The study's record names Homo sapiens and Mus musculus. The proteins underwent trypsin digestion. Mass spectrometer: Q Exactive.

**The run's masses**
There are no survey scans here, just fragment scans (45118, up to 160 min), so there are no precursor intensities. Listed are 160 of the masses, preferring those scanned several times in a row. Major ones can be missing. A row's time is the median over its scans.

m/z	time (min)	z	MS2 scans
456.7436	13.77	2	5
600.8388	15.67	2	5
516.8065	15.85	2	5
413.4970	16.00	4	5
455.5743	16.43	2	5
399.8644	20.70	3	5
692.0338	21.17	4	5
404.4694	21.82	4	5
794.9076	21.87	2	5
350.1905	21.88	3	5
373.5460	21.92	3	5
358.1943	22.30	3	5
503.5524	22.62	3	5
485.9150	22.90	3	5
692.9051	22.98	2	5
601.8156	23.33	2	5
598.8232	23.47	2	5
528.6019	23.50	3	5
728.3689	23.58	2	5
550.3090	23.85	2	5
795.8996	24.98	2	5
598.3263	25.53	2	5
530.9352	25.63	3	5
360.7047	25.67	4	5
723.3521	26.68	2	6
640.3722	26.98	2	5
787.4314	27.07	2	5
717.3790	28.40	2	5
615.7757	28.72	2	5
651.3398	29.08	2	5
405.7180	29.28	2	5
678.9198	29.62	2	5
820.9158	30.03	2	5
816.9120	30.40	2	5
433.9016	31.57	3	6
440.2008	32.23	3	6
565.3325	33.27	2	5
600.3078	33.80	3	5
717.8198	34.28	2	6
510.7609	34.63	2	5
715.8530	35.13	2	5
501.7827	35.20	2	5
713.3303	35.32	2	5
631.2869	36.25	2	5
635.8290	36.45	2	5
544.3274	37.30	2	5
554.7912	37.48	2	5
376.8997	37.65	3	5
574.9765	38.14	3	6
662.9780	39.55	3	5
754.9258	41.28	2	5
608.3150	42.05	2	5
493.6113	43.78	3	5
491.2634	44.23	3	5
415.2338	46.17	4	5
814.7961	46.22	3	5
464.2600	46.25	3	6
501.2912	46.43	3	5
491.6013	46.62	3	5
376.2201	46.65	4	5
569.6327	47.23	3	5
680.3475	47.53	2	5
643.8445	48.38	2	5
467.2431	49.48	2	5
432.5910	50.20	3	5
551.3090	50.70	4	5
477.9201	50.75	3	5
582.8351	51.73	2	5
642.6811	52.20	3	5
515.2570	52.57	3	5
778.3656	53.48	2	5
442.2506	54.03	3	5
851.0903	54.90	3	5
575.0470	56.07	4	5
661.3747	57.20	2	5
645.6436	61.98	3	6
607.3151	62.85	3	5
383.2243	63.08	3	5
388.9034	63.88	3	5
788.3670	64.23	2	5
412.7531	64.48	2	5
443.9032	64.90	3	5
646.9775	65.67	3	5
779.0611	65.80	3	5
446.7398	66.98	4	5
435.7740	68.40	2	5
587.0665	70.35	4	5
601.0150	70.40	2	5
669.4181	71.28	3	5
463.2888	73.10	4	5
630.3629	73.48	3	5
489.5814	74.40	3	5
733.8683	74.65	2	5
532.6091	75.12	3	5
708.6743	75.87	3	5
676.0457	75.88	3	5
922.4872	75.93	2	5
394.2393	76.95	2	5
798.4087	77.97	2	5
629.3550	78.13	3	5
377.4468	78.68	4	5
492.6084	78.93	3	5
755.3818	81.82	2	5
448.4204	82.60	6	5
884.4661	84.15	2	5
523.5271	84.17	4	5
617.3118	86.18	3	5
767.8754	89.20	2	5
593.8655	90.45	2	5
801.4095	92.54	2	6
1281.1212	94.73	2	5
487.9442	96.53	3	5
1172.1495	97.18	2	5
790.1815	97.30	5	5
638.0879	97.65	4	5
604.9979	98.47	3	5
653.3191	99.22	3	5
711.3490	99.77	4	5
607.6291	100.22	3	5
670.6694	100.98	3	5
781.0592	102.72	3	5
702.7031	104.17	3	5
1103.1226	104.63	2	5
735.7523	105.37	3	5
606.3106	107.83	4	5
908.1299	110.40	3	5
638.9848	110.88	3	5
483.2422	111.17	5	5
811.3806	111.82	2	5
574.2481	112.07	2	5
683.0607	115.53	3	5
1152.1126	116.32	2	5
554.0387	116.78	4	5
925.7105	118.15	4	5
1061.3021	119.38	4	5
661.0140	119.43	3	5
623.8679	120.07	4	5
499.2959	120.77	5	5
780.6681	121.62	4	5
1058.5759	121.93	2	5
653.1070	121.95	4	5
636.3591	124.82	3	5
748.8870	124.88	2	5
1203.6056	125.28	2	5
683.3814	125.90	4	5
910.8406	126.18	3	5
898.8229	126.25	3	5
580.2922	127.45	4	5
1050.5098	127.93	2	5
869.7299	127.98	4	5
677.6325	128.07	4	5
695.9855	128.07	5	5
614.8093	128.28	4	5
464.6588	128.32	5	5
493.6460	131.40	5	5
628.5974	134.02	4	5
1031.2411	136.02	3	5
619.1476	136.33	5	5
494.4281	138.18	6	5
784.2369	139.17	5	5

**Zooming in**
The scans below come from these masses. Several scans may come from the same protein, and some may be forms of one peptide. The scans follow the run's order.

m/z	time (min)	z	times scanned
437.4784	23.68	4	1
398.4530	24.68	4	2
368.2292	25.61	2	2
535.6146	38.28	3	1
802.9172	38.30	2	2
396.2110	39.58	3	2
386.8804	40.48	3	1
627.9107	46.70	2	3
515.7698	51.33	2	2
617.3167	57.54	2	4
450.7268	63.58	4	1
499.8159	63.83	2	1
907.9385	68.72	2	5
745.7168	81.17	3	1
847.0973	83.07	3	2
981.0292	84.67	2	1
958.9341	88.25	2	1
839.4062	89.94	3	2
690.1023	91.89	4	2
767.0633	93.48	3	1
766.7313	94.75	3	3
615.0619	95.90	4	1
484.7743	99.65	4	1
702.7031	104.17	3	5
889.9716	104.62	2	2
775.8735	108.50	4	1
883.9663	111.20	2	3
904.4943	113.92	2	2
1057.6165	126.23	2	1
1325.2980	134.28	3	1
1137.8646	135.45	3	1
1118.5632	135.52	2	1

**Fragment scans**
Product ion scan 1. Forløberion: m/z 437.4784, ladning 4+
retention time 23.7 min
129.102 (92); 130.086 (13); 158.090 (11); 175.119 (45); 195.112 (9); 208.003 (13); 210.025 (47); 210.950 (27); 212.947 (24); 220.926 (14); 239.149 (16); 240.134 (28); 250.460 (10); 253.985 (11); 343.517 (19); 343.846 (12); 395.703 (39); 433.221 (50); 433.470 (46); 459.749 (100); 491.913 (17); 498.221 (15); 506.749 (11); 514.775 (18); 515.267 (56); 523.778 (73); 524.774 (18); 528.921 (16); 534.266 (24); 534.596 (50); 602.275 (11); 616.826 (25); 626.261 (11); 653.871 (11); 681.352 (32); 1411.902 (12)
Hits:
1) KQEESVQKQEAMRR [almost certain, 99%]
Protein: ATPase family AAA domain-containing protein 3A (ATAD3A, Q9NVI7) (or a close relative)
Annotation: 158.090 (y1-NH3), 175.119 (y1), 239.149 (b2-H2O), 240.134 (b2-NH3), 395.703 (y6(2+)), 433.221 (precursor-NH3(4+)), 433.470 (precursor-NH3(4+) iso1), 459.749 (y7(2+)), 498.221 (b4-NH3), 514.775 (y8-H2O(2+)), 515.267 (y8-NH3(2+)), 523.778 (y8(2+)), 602.275 (b5), 616.826 (y10(2+)), 681.352 (y11(2+))

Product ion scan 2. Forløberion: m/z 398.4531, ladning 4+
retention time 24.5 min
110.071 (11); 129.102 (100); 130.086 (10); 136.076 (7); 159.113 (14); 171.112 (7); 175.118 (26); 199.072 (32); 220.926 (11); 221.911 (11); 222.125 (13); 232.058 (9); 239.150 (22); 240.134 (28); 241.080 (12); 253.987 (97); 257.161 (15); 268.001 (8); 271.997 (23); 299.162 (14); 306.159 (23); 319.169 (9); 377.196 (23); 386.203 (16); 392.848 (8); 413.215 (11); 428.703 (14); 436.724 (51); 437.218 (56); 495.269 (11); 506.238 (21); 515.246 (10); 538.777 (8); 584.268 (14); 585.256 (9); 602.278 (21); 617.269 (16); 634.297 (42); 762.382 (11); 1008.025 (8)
Relative to scan 1, the neutral mass is about 156.10 Da lighter. The peaks in common include scan 1's b5 and y1. Shifted by that mass, divided by the ion's charge: scan 1's y10(2+) to 538.777 (y9(2+) here).
Hits:
1) KQEESVQKQEAMR [almost certain, 99%]
Protein: ATPase family AAA domain-containing protein 3A (ATAD3A, Q9NVI7) (or a close relative)
Annotation: 175.118 (y1), 239.150 (b2-H2O), 240.134 (b2-NH3), 257.161 (b2), 306.159 (y2), 377.196 (y3), 386.203 (b3), 436.724 (y7-H2O(2+)), 437.218 (y7-NH3(2+)), 506.238 (y4), 515.246 (b4), 538.777 (y9(2+)), 584.268 (b5-H2O), 585.256 (b5-NH3), 602.278 (b5), 617.269 (y5-NH3), 634.297 (y5)

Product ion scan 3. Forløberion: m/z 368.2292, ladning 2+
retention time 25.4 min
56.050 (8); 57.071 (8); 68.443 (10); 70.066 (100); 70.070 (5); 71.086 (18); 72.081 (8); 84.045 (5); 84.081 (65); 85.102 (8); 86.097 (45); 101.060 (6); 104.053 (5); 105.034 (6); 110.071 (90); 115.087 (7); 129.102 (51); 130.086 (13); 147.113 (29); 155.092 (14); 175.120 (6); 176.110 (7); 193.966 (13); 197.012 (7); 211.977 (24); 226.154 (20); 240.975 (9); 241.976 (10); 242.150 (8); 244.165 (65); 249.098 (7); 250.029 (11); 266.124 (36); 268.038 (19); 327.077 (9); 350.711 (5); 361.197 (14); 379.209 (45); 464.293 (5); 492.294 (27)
Hits:
1) GLHALPK [about even, 45%]
2) something unlisted [about even, 55%]
Protein: Slit homolog 3 protein (Slit3, Q9WVB4, Mus musculus), if the peptide is right
Annotation: 70.066 (imm. P), 84.081 (imm. K-NH3), 86.097 (imm. L/I), 110.071 (imm. H), 129.102 (y1-H2O), 130.086 (y1-NH3), 147.113 (y1), 226.154 (y2-H2O), 244.165 (y2), 361.197 (b4-H2O), 379.209 (b4), 492.294 (b5)

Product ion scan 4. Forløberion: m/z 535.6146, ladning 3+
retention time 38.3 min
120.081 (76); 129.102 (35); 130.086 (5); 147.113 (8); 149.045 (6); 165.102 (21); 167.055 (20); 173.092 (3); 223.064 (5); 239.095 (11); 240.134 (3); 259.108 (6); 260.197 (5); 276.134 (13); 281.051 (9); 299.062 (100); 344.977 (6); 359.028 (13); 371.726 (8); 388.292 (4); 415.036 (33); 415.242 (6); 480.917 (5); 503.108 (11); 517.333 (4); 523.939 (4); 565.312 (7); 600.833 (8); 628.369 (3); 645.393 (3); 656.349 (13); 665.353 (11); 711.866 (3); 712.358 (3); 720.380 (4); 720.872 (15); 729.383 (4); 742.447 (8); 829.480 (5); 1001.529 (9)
Hits:
1) FQEAKGDSPQEKLK [almost certain, 99%]
Protein: Transcription factor A, mitochondrial (TFAM, Q00059)
Annotation: 120.081 (imm. F), 129.102 (y1-H2O), 130.086 (y1-NH3), 147.113 (y1), 259.108 (b2-NH3), 260.197 (y2), 276.134 (b2), 371.726 (y6(2+)), 388.292 (y3), 415.242 (y7(2+)), 517.333 (y4), 565.312 (y10(2+)), 600.833 (y11(2+)), 628.369 (y5-NH3), 645.393 (y5), 656.349 (y12-H2O(2+)), 665.353 (y12(2+)), 720.380 (y13-H2O(2+)), 729.383 (y13(2+)), 742.447 (y6), 829.480 (y7), 1001.529 (y9)

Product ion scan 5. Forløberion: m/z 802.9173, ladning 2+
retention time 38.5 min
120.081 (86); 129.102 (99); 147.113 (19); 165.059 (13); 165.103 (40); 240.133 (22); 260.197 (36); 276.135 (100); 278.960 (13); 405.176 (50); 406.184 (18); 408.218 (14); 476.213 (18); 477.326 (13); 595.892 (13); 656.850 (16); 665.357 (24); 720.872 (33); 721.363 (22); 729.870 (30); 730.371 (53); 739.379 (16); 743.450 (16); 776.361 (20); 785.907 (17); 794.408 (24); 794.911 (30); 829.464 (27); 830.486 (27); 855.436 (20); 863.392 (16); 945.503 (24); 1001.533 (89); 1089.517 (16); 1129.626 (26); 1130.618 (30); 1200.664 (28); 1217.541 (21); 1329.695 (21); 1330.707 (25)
The same neutral mass as scan 4, in a different charge state and at about the same time. Shared peaks include that scan's b2, y1, y2, y7, y9 and y12(2+).
Hits:
1) FQEAKGDSPQEKLK [almost certain, 99%]
Protein: Transcription factor A, mitochondrial (TFAM, Q00059)
Annotation: 120.081 (imm. F), 129.102 (y1-H2O), 147.113 (y1), 260.197 (y2), 276.135 (b2), 405.176 (b3), 476.213 (b4), 656.850 (y12-NH3(2+)), 665.357 (y12(2+)), 720.872 (b13-H2O(2+)), 721.363 (b13-NH3(2+)), 729.870 (b13(2+)), 730.371 (b13(2+) iso1), 776.361 (b7), 794.408 (precursor-NH3(2+)), 794.911 (precursor-NH3(2+) iso1), 829.464 (y7), 863.392 (b8), 1001.533 (y9), 1129.626 (y10), 1200.664 (y11), 1217.541 (b11), 1329.695 (y12), 1330.707 (y12 iso1)

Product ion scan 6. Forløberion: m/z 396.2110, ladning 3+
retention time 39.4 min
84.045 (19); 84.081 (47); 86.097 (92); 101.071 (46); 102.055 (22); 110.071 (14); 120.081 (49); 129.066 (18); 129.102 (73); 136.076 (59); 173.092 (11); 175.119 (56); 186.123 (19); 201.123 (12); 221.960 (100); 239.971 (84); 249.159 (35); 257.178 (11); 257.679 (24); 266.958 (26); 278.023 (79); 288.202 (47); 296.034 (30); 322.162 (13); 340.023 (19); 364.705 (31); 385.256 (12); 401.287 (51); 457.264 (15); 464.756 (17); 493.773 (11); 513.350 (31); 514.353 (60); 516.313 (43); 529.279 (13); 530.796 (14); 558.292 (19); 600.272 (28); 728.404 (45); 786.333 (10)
Hits:
1) AERENADIIR [almost certain, 99%]
Protein: ATPase family AAA domain-containing protein 3A (ATAD3A, Q9NVI7) (or a close relative)
Annotation: 84.045 (imm. E-H2O), 86.097 (imm. L/I), 102.055 (imm. E), 173.092 (a2), 175.119 (y1), 288.202 (y2), 401.287 (y3), 493.773 (y8(2+)), 516.313 (y4), 558.292 (y9(2+)), 600.272 (b5), 786.333 (b7)

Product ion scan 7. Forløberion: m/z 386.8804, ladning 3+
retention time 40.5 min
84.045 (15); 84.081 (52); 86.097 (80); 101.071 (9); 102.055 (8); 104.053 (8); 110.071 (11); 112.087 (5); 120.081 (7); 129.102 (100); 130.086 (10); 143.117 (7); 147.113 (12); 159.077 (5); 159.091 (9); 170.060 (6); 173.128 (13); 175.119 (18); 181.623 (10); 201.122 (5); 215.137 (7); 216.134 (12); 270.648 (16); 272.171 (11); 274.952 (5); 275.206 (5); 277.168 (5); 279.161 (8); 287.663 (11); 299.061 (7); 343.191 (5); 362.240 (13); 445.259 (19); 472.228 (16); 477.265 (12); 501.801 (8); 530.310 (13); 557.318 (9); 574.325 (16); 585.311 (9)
Hits:
1) WRELPDSKK [almost certain, 99%]
Protein: Transcription factor A, mitochondrial (TFAM, Q00059)
Annotation: 84.045 (imm. E-H2O), 84.081 (imm. K-NH3), 86.097 (imm. L/I), 102.055 (imm. E), 112.087 (imm. R-NH3), 129.102 (y1-H2O), 130.086 (y1-NH3), 147.113 (y1), 159.091 (imm. W), 181.623 (y3(2+)), 275.206 (y2), 287.663 (y5(2+)), 343.191 (b2), 362.240 (y3), 472.228 (b3), 477.265 (y4), 557.318 (a4), 574.325 (y5), 585.311 (b4)

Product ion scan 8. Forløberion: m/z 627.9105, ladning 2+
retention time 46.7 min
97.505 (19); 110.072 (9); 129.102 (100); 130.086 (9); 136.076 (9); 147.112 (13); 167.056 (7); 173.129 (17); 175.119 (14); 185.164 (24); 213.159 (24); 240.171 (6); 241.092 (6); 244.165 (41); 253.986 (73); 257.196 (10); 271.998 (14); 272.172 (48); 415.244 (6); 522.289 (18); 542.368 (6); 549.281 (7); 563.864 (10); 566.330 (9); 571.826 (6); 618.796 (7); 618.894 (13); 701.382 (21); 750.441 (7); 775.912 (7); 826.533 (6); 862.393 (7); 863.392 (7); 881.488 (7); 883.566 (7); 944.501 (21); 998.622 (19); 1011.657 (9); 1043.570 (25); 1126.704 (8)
Hits:
1) KKELTLLGKPK [almost certain, 99%]
Protein: Transcription factor A, mitochondrial (TFAM, Q00059)
Annotation: 129.102 (y1-H2O), 130.086 (y1-NH3), 147.112 (y1), 240.171 (b2-NH3), 244.165 (y2), 257.196 (b2), 542.368 (y5), 563.864 (y10(2+)), 618.894 (precursor-H2O(2+)), 826.533 (b7), 883.566 (b8), 998.622 (y9), 1011.657 (b9), 1126.704 (y10)

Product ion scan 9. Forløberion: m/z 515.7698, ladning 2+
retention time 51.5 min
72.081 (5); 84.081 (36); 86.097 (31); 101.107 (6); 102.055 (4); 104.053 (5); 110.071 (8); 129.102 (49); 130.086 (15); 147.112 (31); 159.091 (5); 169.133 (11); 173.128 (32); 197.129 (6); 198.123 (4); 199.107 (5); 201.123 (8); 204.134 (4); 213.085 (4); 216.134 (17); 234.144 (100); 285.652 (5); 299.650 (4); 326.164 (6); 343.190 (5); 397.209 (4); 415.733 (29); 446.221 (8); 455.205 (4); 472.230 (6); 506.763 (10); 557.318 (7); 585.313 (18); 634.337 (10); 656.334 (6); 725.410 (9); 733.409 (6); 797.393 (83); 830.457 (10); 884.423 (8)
Against scan 7, the neutral mass is about 128.09 Da lighter. Shared peaks include that scan's b2, b3, b4 and y1. Shifted by that mass: scan 7's y3 to 234.144 (y2 here), y5 to 446.221 (y4 here).
Hits:
1) WRELPDSK [almost certain, 99%]
Protein: Transcription factor A, mitochondrial (TFAM, Q00059)
Annotation: 84.081 (imm. K-NH3), 86.097 (imm. L/I), 101.107 (imm. K), 102.055 (imm. E), 129.102 (y1-H2O), 130.086 (y1-NH3), 147.112 (y1), 159.091 (imm. W), 213.085 (internal PD), 216.134 (y2-H2O), 234.144 (y2), 326.164 (b2-NH3), 343.190 (b2), 446.221 (y4), 455.205 (b3-NH3), 472.230 (b3), 506.763 (precursor-H2O(2+)), 557.318 (a4), 585.313 (b4), 797.393 (b6), 884.423 (b7)

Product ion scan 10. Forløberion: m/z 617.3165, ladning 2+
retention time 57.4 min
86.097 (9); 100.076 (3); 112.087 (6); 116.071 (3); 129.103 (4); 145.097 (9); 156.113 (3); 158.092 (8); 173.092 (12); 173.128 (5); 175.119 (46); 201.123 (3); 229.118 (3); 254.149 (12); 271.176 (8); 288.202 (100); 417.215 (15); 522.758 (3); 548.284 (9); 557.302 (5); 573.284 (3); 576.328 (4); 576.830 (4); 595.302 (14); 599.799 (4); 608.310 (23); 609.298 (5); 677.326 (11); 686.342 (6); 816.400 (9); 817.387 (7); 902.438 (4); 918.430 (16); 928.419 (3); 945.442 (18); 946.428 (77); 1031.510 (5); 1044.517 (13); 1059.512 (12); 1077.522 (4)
Hits:
1) ATVEREMELR [almost certain, 99%]
Protein: ATPase family AAA domain-containing protein 3A (ATAD3A, Q9NVI7) (or a close relative)
Annotation: 86.097 (imm. L/I), 112.087 (imm. R-NH3), 145.097 (a2), 158.092 (y1-NH3), 173.092 (b2), 173.128 (internal TV-CO), 175.119 (y1), 201.123 (internal TV), 229.118 (internal VE), 254.149 (b3-H2O), 271.176 (y2-NH3), 288.202 (y2), 417.215 (y6(2+)), 522.758 (y8-NH3(2+)), 548.284 (y4), 557.302 (b5), 573.284 (y9-NH3(2+)), 608.310 (precursor-H2O(2+)), 677.326 (y5), 686.342 (b6), 816.400 (y6-NH3), 817.387 (b7), 918.430 (a8), 928.419 (b8-H2O), 945.442 (y7-NH3), 946.428 (b8), 1031.510 (a9), 1044.517 (y8-NH3), 1059.512 (b9)

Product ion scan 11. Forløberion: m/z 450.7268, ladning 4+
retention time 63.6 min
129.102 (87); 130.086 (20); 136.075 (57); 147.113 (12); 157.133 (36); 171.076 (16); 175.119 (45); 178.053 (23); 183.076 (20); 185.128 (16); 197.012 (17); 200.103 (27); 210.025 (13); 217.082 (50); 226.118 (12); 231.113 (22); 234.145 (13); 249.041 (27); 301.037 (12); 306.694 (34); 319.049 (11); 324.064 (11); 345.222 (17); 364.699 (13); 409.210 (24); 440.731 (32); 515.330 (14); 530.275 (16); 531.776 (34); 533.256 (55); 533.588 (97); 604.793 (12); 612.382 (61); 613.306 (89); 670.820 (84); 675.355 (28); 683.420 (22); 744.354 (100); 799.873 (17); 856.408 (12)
Hits:
1) LAQFDYGRKC[Carbamidomethyl]SEVAR [almost certain, 99%]
Protein: ATPase family AAA domain-containing protein 3A (ATAD3A, Q9NVI7) (or a close relative)
Annotation: 136.075 (imm. Y), 157.133 (a2), 175.119 (y1), 185.128 (b2), 200.103 (internal AQ), 217.082 (internal SE), 345.222 (y3), 409.210 (y10(3+)), 531.776 (y9(2+)), 604.793 (y10-NH3(2+)), 613.306 (y10(2+)), 670.820 (y11(2+)), 744.354 (y12(2+)), 799.873 (y13-NH3(2+))

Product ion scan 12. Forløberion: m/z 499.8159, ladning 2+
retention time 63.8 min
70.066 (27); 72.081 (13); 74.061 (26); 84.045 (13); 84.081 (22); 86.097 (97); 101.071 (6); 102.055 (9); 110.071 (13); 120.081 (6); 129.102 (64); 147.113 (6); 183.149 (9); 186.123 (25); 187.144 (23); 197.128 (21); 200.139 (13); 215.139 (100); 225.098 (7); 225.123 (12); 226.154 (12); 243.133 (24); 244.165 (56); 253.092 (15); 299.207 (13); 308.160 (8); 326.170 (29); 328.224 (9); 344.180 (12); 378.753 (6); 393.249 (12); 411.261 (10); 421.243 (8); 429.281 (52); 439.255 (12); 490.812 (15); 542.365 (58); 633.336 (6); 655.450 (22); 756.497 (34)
Compared with scan 8, this peptide measures about 256.19 Da lighter. The peaks in common include scan 8's y1, y2 and y5.
Hits:
1) ELTLLGKPK [almost certain, 99%]
Protein: Transcription factor A, mitochondrial (TFAM, Q00059)
Annotation: 70.066 (imm. P), 74.061 (imm. T), 84.045 (imm. E-H2O), 84.081 (imm. K-NH3), 86.097 (imm. L/I), 102.055 (a1), 129.102 (y1-H2O), 147.113 (y1), 186.123 (internal GK), 215.139 (a2), 225.123 (b2-H2O), 226.154 (y2-H2O), 243.133 (b2), 244.165 (y2), 299.207 (internal LGK), 326.170 (b3-H2O), 328.224 (y6(2+)), 344.180 (b3), 378.753 (y7(2+)), 429.281 (y4), 439.255 (b4-H2O), 490.812 (precursor-H2O(2+)), 542.365 (y5), 655.450 (y6), 756.497 (y7)

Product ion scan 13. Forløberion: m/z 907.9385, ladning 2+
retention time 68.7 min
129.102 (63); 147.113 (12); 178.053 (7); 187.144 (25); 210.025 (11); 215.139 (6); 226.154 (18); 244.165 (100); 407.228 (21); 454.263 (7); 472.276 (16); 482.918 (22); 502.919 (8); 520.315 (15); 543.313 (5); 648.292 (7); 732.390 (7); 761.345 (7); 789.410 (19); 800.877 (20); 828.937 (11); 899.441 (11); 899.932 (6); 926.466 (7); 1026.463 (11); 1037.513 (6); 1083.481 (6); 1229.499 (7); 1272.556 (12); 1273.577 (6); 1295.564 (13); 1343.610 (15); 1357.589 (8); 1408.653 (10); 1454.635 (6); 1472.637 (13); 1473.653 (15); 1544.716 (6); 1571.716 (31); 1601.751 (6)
Hits:
1) KEK[Acetyl]C[Carbamidomethyl]GEKHIC[Carbamidomethyl]C[Carbamidomethyl]VPK [less likely, 25%]
2) K[Acetyl]EKC[Carbamidomethyl]GEKHIC[Carbamidomethyl]C[Carbamidomethyl]VPK [less likely, 20%]
3) KEKC[Carbamidomethyl]GEK[Acetyl]HIC[Carbamidomethyl]C[Carbamidomethyl]VPK [less likely, 15%]
4) something unlisted [about even, 40%]
These differ only in where the modification sits.
Protein: Beta-defensin 115 (DEFB115, Q30KQ5), if the peptide is right
Annotation, taking the likeliest candidate: 129.102 (y1-H2O), 147.113 (y1), 226.154 (y2-H2O), 244.165 (y2), 648.292 (b10-NH3(2+)), 899.441 (precursor-NH3(2+)), 1295.564 (b10-NH3), 1454.635 (b11-H2O), 1472.637 (b11), 1473.653 (b11 iso1), 1571.716 (b12)

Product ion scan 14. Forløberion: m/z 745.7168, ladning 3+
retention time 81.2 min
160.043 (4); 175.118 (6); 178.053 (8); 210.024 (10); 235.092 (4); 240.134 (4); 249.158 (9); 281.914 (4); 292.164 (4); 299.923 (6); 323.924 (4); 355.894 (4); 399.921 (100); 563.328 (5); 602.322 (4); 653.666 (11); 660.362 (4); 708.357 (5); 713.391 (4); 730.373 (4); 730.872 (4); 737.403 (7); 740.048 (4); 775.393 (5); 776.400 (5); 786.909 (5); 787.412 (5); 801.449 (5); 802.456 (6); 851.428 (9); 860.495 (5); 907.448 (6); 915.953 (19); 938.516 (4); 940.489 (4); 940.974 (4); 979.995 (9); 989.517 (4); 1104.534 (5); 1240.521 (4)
Hits:
1) LYKEELEQTYHAKLENAR [almost certain, 99%]
Protein: Lamin-B1 (LMNB1, P20700)
Annotation: 175.118 (y1), 249.158 (a2), 602.322 (y5), 653.666 (y16(3+)), 713.391 (y6-NH3), 730.373 (y12(2+)), 730.872 (y12(2+) iso1), 740.048 (precursor-NH3(3+)), 786.909 (y13(2+)), 787.412 (y13(2+) iso1), 801.449 (y7), 851.428 (y14(2+)), 907.448 (y15-NH3(2+)), 915.953 (y15(2+)), 938.516 (y8), 979.995 (y16(2+))

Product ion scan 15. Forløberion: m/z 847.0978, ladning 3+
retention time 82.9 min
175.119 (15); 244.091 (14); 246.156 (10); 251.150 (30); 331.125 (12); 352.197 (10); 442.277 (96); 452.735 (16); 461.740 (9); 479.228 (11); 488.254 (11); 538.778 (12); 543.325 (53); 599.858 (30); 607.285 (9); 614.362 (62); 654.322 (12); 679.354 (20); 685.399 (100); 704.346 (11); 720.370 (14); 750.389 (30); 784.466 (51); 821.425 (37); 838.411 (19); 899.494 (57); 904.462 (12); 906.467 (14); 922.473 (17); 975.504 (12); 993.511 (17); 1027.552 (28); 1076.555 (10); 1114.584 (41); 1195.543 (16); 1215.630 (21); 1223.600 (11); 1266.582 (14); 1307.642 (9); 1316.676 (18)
Hits: none found

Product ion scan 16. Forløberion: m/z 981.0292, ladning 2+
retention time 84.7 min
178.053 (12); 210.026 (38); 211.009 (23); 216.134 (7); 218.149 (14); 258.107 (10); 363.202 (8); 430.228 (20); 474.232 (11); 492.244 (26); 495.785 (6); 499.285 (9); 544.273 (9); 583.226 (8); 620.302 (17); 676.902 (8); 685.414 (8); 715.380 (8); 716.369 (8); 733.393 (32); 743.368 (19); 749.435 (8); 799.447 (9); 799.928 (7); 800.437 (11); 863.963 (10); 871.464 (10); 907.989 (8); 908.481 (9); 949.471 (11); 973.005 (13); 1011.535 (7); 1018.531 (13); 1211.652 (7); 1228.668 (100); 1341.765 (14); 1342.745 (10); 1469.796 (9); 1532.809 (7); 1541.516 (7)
Hits:
1) FSKEQLPIFKAQNPDAK [almost certain, 99%]
Protein: Transcription factor A, mitochondrial (TFAM, Q00059)
Annotation: 216.134 (internal SK), 218.149 (y2), 258.107 (internal EQ), 363.202 (b3), 430.228 (y4), 474.232 (b4-H2O), 492.244 (b4), 499.285 (internal KEQL), 544.273 (y5), 620.302 (b5), 715.380 (b6-H2O), 716.369 (b6-NH3), 733.393 (b6), 743.368 (y7), 799.928 (y14(2+)), 863.963 (y15(2+)), 871.464 (y8), 1018.531 (y9), 1211.652 (y11-NH3), 1228.668 (y11), 1341.765 (y12), 1469.796 (y13)

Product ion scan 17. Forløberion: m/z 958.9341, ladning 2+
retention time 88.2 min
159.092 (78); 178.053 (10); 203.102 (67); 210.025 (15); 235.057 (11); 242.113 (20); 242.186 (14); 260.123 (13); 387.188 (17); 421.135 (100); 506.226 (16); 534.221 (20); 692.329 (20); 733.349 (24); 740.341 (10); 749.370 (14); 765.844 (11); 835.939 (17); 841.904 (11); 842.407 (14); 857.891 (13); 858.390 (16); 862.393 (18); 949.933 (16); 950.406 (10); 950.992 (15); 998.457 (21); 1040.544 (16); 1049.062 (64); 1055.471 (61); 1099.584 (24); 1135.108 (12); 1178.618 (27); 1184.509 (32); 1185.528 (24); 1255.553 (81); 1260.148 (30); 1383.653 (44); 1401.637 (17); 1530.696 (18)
Hits:
1) MCWLKAEGPGRGDEPSPS [almost certain, 99%]
Protein: ATPase family AAA domain-containing protein 3A (ATAD3A, Q9NVI7)
Annotation: 159.092 (imm. W), 203.102 (y2), 235.057 (b2), 242.186 (internal LK), 387.188 (y4), 421.135 (b3), 506.226 (a4), 534.221 (b4), 692.329 (y14(2+)), 733.349 (b6), 765.844 (b14(2+)), 841.904 (y16(2+)), 842.407 (y16(2+) iso1), 857.891 (b16(2+)), 858.390 (b16(2+) iso1), 862.393 (b7), 949.933 (precursor-H2O(2+)), 950.406 (precursor-NH3(2+)), 998.457 (y10), 1055.471 (y11), 1184.509 (y12), 1255.553 (y13), 1383.653 (y14), 1401.637 (b13), 1530.696 (b14)

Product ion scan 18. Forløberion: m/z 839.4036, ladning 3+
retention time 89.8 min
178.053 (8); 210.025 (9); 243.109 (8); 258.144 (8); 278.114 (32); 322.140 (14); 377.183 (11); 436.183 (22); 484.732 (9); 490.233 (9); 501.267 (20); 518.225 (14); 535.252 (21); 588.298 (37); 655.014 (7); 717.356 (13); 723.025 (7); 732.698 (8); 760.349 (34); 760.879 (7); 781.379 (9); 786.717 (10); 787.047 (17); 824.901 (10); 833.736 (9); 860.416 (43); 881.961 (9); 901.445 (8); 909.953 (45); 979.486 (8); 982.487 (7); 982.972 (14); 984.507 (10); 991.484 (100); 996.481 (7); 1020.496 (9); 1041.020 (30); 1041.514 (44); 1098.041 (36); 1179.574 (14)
Hits:
1) SAYNVYVAERFQEAKGDSPQEK [highly likely, 90%]
Protein: Transcription factor A, mitochondrial (TFAM, Q00059)
Annotation: 258.144 (y2-H2O), 278.114 (internal YN), 322.140 (b3), 377.183 (internal YNV), 436.183 (b4), 501.267 (y4), 518.225 (b5-NH3), 535.252 (b5), 588.298 (y5), 760.349 (y7), 786.717 (y20(3+)), 787.047 (y20(3+) iso1), 824.901 (y14(2+)), 833.736 (precursor-NH3(3+)), 860.416 (y15(2+)), 901.445 (y16-NH3(2+)), 909.953 (y16(2+)), 982.487 (y17-H2O(2+)), 982.972 (y17-NH3(2+)), 991.484 (y17(2+)), 1041.020 (y18(2+)), 1041.514 (y18(2+) iso1), 1098.041 (y19(2+)), 1179.574 (y20(2+))

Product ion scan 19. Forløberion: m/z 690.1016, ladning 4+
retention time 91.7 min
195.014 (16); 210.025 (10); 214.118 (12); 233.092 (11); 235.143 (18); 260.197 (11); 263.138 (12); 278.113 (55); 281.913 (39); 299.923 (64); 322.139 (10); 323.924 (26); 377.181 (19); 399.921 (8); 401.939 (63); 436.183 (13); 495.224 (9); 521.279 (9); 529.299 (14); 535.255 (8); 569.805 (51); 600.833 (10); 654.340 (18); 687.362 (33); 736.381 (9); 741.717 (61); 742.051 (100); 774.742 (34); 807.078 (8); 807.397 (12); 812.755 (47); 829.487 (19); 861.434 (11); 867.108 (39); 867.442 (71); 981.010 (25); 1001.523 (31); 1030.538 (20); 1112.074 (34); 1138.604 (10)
Relative to scan 18, the neutral mass is about 241.19 Da heavier. Recurring here: scan 18's b3, b4 and b5. Moved by the same mass, divided by the ion's charge: scan 18's y5 to 829.487 (y7 here), y7 to 1001.523 (y9 here), y15(2+) to 981.010 (y17(2+) here), y16(2+) to 1030.538 (y18(2+) here), y17(2+) to 1112.074 (y19(2+) here).
Hits:
1) SAYNVYVAERFQEAKGDSPQEKLK [highly likely, 90%]
Protein: Transcription factor A, mitochondrial (TFAM, Q00059)
Annotation: 260.197 (y2), 322.139 (b3), 377.181 (internal YNV), 436.183 (b4), 535.255 (b5), 600.833 (y11(2+)), 654.340 (y17(3+)), 687.362 (y18(3+)), 741.717 (y19(3+)), 742.051 (y19(3+) iso1), 774.742 (y20(3+)), 812.755 (y21(3+)), 829.487 (y7), 867.108 (y22(3+)), 867.442 (y22(3+) iso1), 981.010 (y17(2+)), 1001.523 (y9), 1030.538 (y18(2+)), 1112.074 (y19(2+))

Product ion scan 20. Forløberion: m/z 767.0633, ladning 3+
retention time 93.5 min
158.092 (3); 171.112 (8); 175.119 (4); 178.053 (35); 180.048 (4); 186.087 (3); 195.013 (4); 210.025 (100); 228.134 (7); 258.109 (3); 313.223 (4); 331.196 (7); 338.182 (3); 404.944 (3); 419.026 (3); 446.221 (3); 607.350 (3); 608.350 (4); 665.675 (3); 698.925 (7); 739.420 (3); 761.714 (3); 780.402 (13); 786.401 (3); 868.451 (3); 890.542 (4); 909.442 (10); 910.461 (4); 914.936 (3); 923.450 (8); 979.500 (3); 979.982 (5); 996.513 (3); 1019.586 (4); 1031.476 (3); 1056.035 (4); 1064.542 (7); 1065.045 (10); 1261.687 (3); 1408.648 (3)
Hits:
1) AVGLISHVLEQNQEGDAAYRK with an M+1 precursor [less likely, 35%]
2) AVGLISHVLEQNQ[Deamidated]EGDAAYRK [less likely, 30%]
3) AVGLISHVLEQN[Deamidated]QEGDAAYRK [less likely, 15%]
4) AVGLISHVLEQ[Deamidated]NQEGDAAYRK [less likely, 5%]
Protein: Methylglutaconyl-CoA hydratase, mitochondrial (AUH, Q13825)
Annotation, taking the likeliest candidate: 171.112 (b2), 228.134 (b3), 258.109 (internal DAA), 338.182 (internal ISH), 446.221 (y8-H2O(2+)), 608.350 (y5), 780.402 (y7), 890.542 (b9), 909.442 (y8), 1019.586 (b10), 1056.035 (y19-NH3(2+)), 1064.542 (y19(2+)), 1065.045 (y19(2+) iso1), 1261.687 (b12), 1408.648 (y12)

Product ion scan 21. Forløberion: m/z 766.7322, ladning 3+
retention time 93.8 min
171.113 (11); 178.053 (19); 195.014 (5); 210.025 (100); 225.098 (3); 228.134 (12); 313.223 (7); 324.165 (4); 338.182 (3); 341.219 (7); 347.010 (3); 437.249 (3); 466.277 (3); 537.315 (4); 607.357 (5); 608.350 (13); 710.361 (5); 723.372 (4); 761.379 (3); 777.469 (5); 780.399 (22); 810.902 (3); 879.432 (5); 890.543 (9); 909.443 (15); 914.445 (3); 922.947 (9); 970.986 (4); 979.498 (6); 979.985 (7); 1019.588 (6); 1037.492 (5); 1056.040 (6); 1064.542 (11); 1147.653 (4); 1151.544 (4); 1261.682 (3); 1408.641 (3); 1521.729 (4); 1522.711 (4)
Hits:
1) AVGLISHVLEQNQEGDAAYRK [almost certain, 99%]
Protein: Methylglutaconyl-CoA hydratase, mitochondrial (AUH, Q13825)
Annotation: 171.113 (b2), 225.098 (internal SH), 228.134 (b3), 313.223 (a4), 324.165 (internal SHV), 338.182 (internal ISH), 341.219 (b4), 437.249 (internal ISHV), 466.277 (y3), 537.315 (y4), 608.350 (y5), 723.372 (y6), 777.469 (b8), 780.399 (y7), 810.902 (y14(2+)), 879.432 (y15(2+)), 890.543 (b9), 909.443 (y8), 922.947 (y16(2+)), 970.986 (y17-NH3(2+)), 979.498 (y17(2+)), 1019.588 (b10), 1037.492 (y9), 1056.040 (y19-NH3(2+)), 1064.542 (y19(2+)), 1147.653 (b11), 1151.544 (y10), 1261.682 (b12), 1408.641 (y12), 1521.729 (y13)

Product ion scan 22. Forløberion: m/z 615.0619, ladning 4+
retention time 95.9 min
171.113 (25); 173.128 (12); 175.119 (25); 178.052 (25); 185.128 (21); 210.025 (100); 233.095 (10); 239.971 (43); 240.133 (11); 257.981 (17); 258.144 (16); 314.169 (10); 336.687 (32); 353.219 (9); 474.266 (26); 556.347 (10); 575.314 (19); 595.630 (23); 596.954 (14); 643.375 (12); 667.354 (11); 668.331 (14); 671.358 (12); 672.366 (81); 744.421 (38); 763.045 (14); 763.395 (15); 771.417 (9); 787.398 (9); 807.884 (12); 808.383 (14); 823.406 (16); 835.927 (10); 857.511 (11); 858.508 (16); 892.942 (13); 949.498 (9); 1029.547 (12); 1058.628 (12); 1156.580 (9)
Hits:
1) GLGDRPAPKDKWSNFDPTGLER with an M+1 precursor [less likely, 25%]
2) GLGDRPAPKDKWSN[Deamidated]FDPTGLER [less likely, 15%]
3) something unlisted [about even, 60%]
Protein: ATPase family AAA domain-containing protein 3A (ATAD3A, Q9NVI7) (or a close relative), if the peptide is right
Annotation, taking the likeliest candidate: 171.113 (b2), 175.119 (y1), 336.687 (y6(2+)), 474.266 (y4), 575.314 (y5), 595.630 (b16(3+)), 667.354 (b7), 672.366 (y6), 787.398 (y7), 892.942 (b16(2+))

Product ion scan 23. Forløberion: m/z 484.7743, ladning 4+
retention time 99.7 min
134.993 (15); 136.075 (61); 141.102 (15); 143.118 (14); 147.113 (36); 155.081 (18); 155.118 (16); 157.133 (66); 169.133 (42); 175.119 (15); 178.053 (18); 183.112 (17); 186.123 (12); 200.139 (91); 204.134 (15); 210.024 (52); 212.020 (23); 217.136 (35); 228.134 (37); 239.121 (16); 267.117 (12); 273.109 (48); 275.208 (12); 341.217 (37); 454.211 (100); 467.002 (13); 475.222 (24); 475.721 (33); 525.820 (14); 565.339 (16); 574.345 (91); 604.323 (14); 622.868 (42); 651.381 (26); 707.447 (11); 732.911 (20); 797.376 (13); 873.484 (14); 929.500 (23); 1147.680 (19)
Hits:
1) NILMYGPPGTGKTLFAKK [almost certain, 99%]
Protein: ATPase family AAA domain-containing protein 3A (ATAD3A, Q9NVI7)
Annotation: 136.075 (imm. Y), 147.113 (y1), 155.081 (internal GP), 186.123 (internal GK), 200.139 (a2), 228.134 (b2), 275.208 (y2), 341.217 (b3), 525.820 (y10(2+)), 565.339 (y11-H2O(2+)), 574.345 (y11(2+)), 622.868 (y12(2+)), 651.381 (y13(2+)), 707.447 (y6), 732.911 (y14(2+)), 1147.680 (y11)

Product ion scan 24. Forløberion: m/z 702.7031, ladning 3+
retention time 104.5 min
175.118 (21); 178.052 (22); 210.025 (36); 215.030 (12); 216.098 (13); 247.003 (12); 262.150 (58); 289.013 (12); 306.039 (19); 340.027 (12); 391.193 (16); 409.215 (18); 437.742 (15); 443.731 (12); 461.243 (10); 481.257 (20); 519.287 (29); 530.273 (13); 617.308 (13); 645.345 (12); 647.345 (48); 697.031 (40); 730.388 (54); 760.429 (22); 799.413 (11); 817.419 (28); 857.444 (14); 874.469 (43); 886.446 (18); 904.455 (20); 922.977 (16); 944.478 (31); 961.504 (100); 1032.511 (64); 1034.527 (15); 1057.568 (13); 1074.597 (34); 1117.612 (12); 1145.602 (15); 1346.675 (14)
Hits:
1) MRIESLSSQLSNLQKESR [almost certain, 98%]
Protein: Lamin-B1 (LMNB1, P20700)
Annotation: 175.118 (y1), 216.098 (internal SQ), 262.150 (y2), 391.193 (y3), 409.215 (b7(2+)), 437.742 (y7(2+)), 443.731 (b8-H2O(2+)), 481.257 (y8(2+)), 519.287 (y4), 530.273 (b4), 617.308 (b5), 645.345 (y11(2+)), 647.345 (y5), 697.031 (precursor-NH3(3+)), 730.388 (b6), 760.429 (y6), 799.413 (b7-H2O), 817.419 (b7), 857.444 (y7-NH3), 874.469 (y7), 886.446 (b8-H2O), 904.455 (b8), 922.977 (b16(2+)), 944.478 (y8-NH3), 961.504 (y8), 1032.511 (b9), 1057.568 (y9-NH3), 1074.597 (y9), 1145.602 (b10), 1346.675 (b12)

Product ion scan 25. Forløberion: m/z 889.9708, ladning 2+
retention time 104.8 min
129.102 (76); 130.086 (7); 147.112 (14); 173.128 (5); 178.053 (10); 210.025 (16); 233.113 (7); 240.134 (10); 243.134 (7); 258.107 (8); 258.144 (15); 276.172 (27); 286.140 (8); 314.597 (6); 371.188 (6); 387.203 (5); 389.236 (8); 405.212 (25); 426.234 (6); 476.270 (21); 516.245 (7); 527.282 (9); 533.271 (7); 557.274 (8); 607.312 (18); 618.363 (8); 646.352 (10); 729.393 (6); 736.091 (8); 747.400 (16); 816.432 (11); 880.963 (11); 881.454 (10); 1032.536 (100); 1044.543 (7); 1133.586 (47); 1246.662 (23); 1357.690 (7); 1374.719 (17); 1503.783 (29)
Hits:
1) FKEQLTPSQIMSLEK [almost certain, 99%]
Protein: Transcription factor A, mitochondrial (TFAM, Q00059)
Annotation: 129.102 (y1-H2O), 130.086 (y1-NH3), 147.112 (y1), 243.134 (internal LE), 258.107 (internal EQ), 258.144 (y2-H2O), 276.172 (b2), 286.140 (internal TPS), 371.188 (internal EQL), 387.203 (b3-H2O), 389.236 (y3), 405.212 (b3), 426.234 (internal PSQI), 476.270 (y4), 516.245 (b4-NH3), 533.271 (b4), 557.274 (internal PSQIM), 607.312 (y5), 618.363 (a5), 646.352 (b5), 729.393 (b6-H2O), 747.400 (b6), 816.432 (y14(2+)), 880.963 (precursor-H2O(2+)), 881.454 (precursor-NH3(2+)), 1032.536 (y9), 1133.586 (y10), 1246.662 (y11), 1357.690 (y12-NH3), 1374.719 (y12), 1503.783 (b13)

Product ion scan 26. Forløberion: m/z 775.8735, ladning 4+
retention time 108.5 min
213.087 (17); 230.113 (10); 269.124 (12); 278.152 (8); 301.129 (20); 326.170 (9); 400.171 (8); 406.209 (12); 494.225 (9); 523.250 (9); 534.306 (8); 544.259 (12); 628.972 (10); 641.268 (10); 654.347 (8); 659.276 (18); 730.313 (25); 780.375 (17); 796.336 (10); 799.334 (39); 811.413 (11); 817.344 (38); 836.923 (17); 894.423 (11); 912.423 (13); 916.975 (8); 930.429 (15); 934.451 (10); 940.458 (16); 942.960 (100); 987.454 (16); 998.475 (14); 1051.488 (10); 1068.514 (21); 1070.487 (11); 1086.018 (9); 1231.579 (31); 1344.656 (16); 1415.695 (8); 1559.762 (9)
Hits:
1) YHGDSVASLGTQPDLGSALYQENYKQMK [almost certain, 99%]
Protein: Methylcrotonoyl-CoA carboxylase beta chain, mitochondrial (MCCC2, Q9HCC0)
Annotation: 213.087 (internal PD), 230.113 (internal TQ), 278.152 (y2), 301.129 (b2), 326.170 (internal PDL), 400.171 (b8-H2O(2+)), 406.209 (y3), 494.225 (b10(2+)), 534.306 (y4), 628.972 (y16(3+)), 641.268 (b6-H2O), 659.276 (b6), 730.313 (b7), 780.375 (y13(2+)), 799.334 (b8-H2O), 811.413 (y6), 817.344 (b8), 836.923 (y14(2+)), 894.423 (y15(2+)), 912.423 (b9-H2O), 930.429 (b9), 934.451 (y16-NH3(2+)), 940.458 (y7), 942.960 (y16(2+)), 987.454 (b10), 998.475 (y17-NH3(2+)), 1051.488 (y8-NH3), 1068.514 (y8), 1070.487 (b11-H2O), 1086.018 (y19(2+)), 1231.579 (y9), 1344.656 (y10), 1415.695 (y11), 1559.762 (y13)

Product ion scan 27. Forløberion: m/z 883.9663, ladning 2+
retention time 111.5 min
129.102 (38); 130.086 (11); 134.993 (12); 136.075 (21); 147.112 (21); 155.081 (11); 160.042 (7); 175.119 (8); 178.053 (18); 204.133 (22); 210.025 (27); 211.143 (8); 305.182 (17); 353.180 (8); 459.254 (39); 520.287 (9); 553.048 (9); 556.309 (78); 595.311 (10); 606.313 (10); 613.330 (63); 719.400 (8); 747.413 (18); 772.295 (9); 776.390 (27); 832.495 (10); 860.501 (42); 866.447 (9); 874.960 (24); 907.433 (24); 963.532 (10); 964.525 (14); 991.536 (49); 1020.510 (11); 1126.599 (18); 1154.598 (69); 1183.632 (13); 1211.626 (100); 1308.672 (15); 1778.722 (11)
Hits:
1) SLYRNILMYGPPGTGK [almost certain, 99%]
Protein: ATPase family AAA domain-containing protein 3A (ATAD3A, Q9NVI7)
Annotation: 129.102 (y1-H2O), 130.086 (y1-NH3), 136.075 (imm. Y), 147.112 (y1), 155.081 (internal GP), 204.133 (y2), 305.182 (y3), 353.180 (internal PPGT), 459.254 (y5), 520.287 (b4), 556.309 (y6), 595.311 (y7-H2O), 606.313 (b10(2+)), 613.330 (y7), 747.413 (b6), 776.390 (y8), 860.501 (b7), 874.960 (precursor-H2O(2+)), 907.433 (y9), 991.536 (b8), 1020.510 (y10), 1126.599 (a9), 1154.598 (b9), 1183.632 (a10), 1211.626 (b10), 1308.672 (b11)

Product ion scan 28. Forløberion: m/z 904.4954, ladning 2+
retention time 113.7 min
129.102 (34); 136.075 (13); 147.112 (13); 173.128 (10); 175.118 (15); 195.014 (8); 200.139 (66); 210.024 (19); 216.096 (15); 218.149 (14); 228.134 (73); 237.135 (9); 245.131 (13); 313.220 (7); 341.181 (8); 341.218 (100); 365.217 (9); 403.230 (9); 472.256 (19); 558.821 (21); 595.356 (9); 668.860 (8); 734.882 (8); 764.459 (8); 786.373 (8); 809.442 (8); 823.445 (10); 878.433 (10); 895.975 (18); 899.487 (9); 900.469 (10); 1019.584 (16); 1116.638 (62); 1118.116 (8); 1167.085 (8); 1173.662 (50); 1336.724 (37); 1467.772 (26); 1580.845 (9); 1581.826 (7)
Relative to scan 23, this peptide measures about 128.09 Da lighter. Recurring here: that scan's b2, b3 and y1. Moved by the same mass, divided by the ion's charge: scan 23's y11 to 1019.584 (y10 here), y12(2+) to 558.821 (y11(2+) here), y14(2+) to 668.860 (y13(2+) here).
Hits:
1) NILMYGPPGTGKTLFAK [almost certain, 99%]
Protein: ATPase family AAA domain-containing protein 3A (ATAD3A, Q9NVI7)
Annotation: 129.102 (y1-H2O), 136.075 (imm. Y), 147.112 (y1), 200.139 (a2), 216.096 (internal GTG), 218.149 (y2), 228.134 (b2), 245.131 (internal LM), 313.220 (a3), 341.218 (b3), 365.217 (y3), 472.256 (b4), 558.821 (y11(2+)), 668.860 (y13(2+)), 764.459 (y7), 895.975 (precursor-NH3(2+)), 1019.584 (y10), 1116.638 (y11), 1173.662 (y12), 1336.724 (y13), 1467.772 (y14), 1580.845 (y15)

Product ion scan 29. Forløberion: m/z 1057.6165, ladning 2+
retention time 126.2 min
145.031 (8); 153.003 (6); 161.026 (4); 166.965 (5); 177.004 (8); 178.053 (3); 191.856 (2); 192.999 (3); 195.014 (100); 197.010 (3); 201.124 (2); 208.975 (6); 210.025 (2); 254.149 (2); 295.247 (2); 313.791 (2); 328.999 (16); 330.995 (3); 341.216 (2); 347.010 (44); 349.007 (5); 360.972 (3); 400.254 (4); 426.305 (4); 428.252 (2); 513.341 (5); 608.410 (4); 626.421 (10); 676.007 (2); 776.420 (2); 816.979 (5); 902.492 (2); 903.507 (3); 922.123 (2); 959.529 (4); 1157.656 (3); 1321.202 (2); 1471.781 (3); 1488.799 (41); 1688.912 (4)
Hits:
1) LLKASIPFSVVGSNQLIEAK [highly likely, 90%]
Protein: Septin-2 (SEPTIN2, Q15019)
Annotation: 201.124 (y2-NH3), 400.254 (internal LKAS), 426.305 (b4), 513.341 (b5), 608.410 (b6-H2O), 626.421 (b6), 902.492 (y8), 959.529 (y9), 1157.656 (y11), 1471.781 (y14-NH3), 1488.799 (y14), 1688.912 (y16)

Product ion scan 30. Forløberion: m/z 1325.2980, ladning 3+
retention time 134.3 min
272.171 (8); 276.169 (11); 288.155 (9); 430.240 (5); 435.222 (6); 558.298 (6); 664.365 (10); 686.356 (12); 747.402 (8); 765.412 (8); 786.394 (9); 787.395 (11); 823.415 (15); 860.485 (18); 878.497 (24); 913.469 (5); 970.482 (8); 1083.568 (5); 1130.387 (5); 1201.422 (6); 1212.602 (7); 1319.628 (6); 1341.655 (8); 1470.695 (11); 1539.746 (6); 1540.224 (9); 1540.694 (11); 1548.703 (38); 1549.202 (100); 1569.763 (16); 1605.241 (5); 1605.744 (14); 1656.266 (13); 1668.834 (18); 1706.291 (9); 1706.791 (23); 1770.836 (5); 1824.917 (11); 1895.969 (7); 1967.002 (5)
Hits:
1) STVFKTTIPEEEEEEEEAAGVVVEEELFHQQGTPR [almost certain, 99%]
Protein: Lamin-B1 (LMNB1, P20700)
Annotation: 272.171 (y2), 276.169 (internal FK), 288.155 (b3), 430.240 (y4), 435.222 (b4), 558.298 (y5), 664.365 (b6), 686.356 (y6), 747.402 (b7-H2O), 765.412 (b7), 823.415 (y7), 860.485 (b8-H2O), 878.497 (b8), 970.482 (y8), 1083.568 (y9), 1212.602 (y10), 1319.628 (precursor-NH3(3+)), 1341.655 (y11), 1470.695 (y12), 1548.703 (y27(2+)), 1549.202 (y27(2+) iso1), 1569.763 (y13), 1605.241 (y28(2+)), 1605.744 (y28(2+) iso1), 1668.834 (y14), 1706.291 (y30(2+)), 1706.791 (y30(2+) iso1), 1824.917 (y16), 1895.969 (y17), 1967.002 (y18)

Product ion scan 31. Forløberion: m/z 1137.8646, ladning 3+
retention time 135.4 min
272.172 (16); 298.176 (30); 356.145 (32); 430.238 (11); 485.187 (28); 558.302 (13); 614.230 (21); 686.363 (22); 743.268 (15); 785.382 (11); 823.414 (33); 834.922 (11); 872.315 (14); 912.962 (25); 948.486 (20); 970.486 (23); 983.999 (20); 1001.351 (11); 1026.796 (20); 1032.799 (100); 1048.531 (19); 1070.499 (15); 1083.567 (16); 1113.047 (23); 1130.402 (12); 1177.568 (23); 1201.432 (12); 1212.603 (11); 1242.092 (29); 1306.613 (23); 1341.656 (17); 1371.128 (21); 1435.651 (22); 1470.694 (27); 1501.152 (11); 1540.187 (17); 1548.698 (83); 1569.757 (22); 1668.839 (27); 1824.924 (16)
Compared with scan 30, this peptide measures about 562.30 Da lighter. Shared peaks include scan 30's y9, y10, y11, y12, y13, y14, y16 and y27(2+).
Hits:
1) TTIPEEEEEEEEAAGVVVEEELFHQQGTPR [almost certain, 99%]
Protein: Lamin-B1 (LMNB1, P20700)
Annotation: 272.172 (y2), 298.176 (b3-H2O), 356.145 (internal PEE), 430.238 (y4), 485.187 (internal PEEE), 558.302 (y5), 614.230 (internal PEEEE), 686.363 (y6), 743.268 (internal PEEEEE), 785.382 (y13(2+)), 823.414 (y7), 834.922 (y14(2+)), 912.962 (y16(2+)), 948.486 (y17(2+)), 970.486 (y8), 983.999 (y18(2+)), 1032.799 (y27(3+)), 1048.531 (y19(2+)), 1070.499 (y28(3+)), 1083.567 (y9), 1113.047 (y20(2+)), 1177.568 (y21(2+)), 1212.603 (y10), 1242.092 (y22(2+)), 1306.613 (y23(2+)), 1341.656 (y11), 1371.128 (y24(2+)), 1435.651 (y25(2+)), 1470.694 (y12), 1540.187 (y27-NH3(2+)), 1548.698 (y27(2+)), 1569.757 (y13), 1668.839 (y14), 1824.924 (y16)

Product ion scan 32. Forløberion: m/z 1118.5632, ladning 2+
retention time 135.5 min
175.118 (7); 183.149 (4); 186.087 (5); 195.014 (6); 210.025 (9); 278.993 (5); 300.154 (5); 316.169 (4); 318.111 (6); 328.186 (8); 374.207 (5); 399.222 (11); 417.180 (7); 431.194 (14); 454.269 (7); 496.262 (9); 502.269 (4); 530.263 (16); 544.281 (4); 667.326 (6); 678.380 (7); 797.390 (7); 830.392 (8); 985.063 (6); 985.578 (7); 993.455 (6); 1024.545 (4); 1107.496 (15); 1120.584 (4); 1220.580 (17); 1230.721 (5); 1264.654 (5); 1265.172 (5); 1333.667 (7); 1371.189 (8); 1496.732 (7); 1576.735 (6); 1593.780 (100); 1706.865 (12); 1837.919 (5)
Hits:
1) VLDAMLPYLINYYGNPHSR [almost certain, 99%]
Protein: Cysteine desulfurase (NFS1, Q9Y697)
Annotation: 175.118 (y1), 300.154 (internal LDA), 316.169 (internal AML), 318.111 (internal DAM), 328.186 (b3), 374.207 (internal LPY), 399.222 (b4), 431.194 (internal LDAM), 496.262 (y4), 502.269 (a5), 530.263 (b5), 667.326 (y6), 797.390 (y13(2+)), 830.392 (y7), 993.455 (y8), 1107.496 (y9), 1220.580 (y10), 1333.667 (y11), 1496.732 (y12), 1593.780 (y13), 1706.865 (y14), 1837.919 (b16)

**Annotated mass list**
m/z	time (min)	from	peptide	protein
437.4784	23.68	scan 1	KQEESVQKQEAMRR	ATAD3A (or a close relative)
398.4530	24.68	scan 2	KQEESVQKQEAMR	ATAD3A (or a close relative)
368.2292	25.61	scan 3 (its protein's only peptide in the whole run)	GLHALPK (only a guess)	Slit3, if the peptide is right (rests on one peptide)
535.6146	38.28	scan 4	FQEAKGDSPQEKLK	TFAM
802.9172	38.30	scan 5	FQEAKGDSPQEKLK	TFAM
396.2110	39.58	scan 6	AERENADIIR	ATAD3A (or a close relative)
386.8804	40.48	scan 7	WRELPDSKK	TFAM
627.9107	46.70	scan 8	KKELTLLGKPK	TFAM
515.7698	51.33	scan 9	WRELPDSK	TFAM
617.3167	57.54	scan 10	ATVEREMELR	ATAD3A (or a close relative)
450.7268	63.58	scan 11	LAQFDYGRKC[Carbamidomethyl]SEVAR	ATAD3A (or a close relative)
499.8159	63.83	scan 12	ELTLLGKPK	TFAM
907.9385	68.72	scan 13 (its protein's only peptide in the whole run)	KEK[Acetyl]C[Carbamidomethyl]GEKHIC[Carbamidomethyl]C[Carbamidomethyl]VPK (only a guess)	DEFB115, if the peptide is right (rests on one peptide)
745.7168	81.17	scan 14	LYKEELEQTYHAKLENAR	LMNB1
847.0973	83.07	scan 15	unknown	-
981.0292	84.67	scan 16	FSKEQLPIFKAQNPDAK	TFAM
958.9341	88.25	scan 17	MCWLKAEGPGRGDEPSPS	ATAD3A
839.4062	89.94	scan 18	SAYNVYVAERFQEAKGDSPQEK	TFAM
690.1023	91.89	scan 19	SAYNVYVAERFQEAKGDSPQEKLK	TFAM
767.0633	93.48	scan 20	AVGLISHVLEQNQEGDAAYRK with an M+1 precursor (modification uncertain)	AUH
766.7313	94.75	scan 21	AVGLISHVLEQNQEGDAAYRK	AUH
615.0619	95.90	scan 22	GLGDRPAPKDKWSNFDPTGLER with an M+1 precursor (only a guess)	ATAD3A (or a close relative), if the peptide is right
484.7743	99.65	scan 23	NILMYGPPGTGKTLFAKK	ATAD3A
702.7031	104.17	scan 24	MRIESLSSQLSNLQKESR	LMNB1
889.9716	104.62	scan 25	FKEQLTPSQIMSLEK	TFAM
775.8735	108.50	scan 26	YHGDSVASLGTQPDLGSALYQENYKQMK	MCCC2
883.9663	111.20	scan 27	SLYRNILMYGPPGTGK	ATAD3A
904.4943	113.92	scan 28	NILMYGPPGTGKTLFAK	ATAD3A
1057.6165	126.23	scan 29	LLKASIPFSVVGSNQLIEAK	SEPTIN2
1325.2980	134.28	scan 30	STVFKTTIPEEEEEEEEAAGVVVEEELFHQQGTPR	LMNB1
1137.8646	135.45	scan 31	TTIPEEEEEEEEAAGVVVEEELFHQQGTPR	LMNB1
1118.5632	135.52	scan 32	VLDAMLPYLINYYGNPHSR	NFS1

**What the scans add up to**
- Scans 1, 2, 6, 10, 11, 17, 23, 27 and 28: 9 peptides of ATPase family AAA domain-containing protein 3A (ATAD3A, Q9NVI7). These scans cover residues 158-181, 199-208, 343-364, 506-520 and 569-586 of its 586 residues. 5 of the peptides could also come from a close relative. Scan 22 may belong here too.
- Scans 4, 5, 7, 8, 9, 12, 16, 18, 19 and 25: 9 peptides of Transcription factor A, mitochondrial (TFAM, Q00059). These scans cover residues 60-76, 88-96, 117-131, 146-156 and 160-183 of its 246 residues.
- Scans 14, 24, 30 and 31: 4 peptides of Lamin-B1 (LMNB1, P20700). These scans cover residues 259-276, 298-315 and 543-577 of its 586 residues.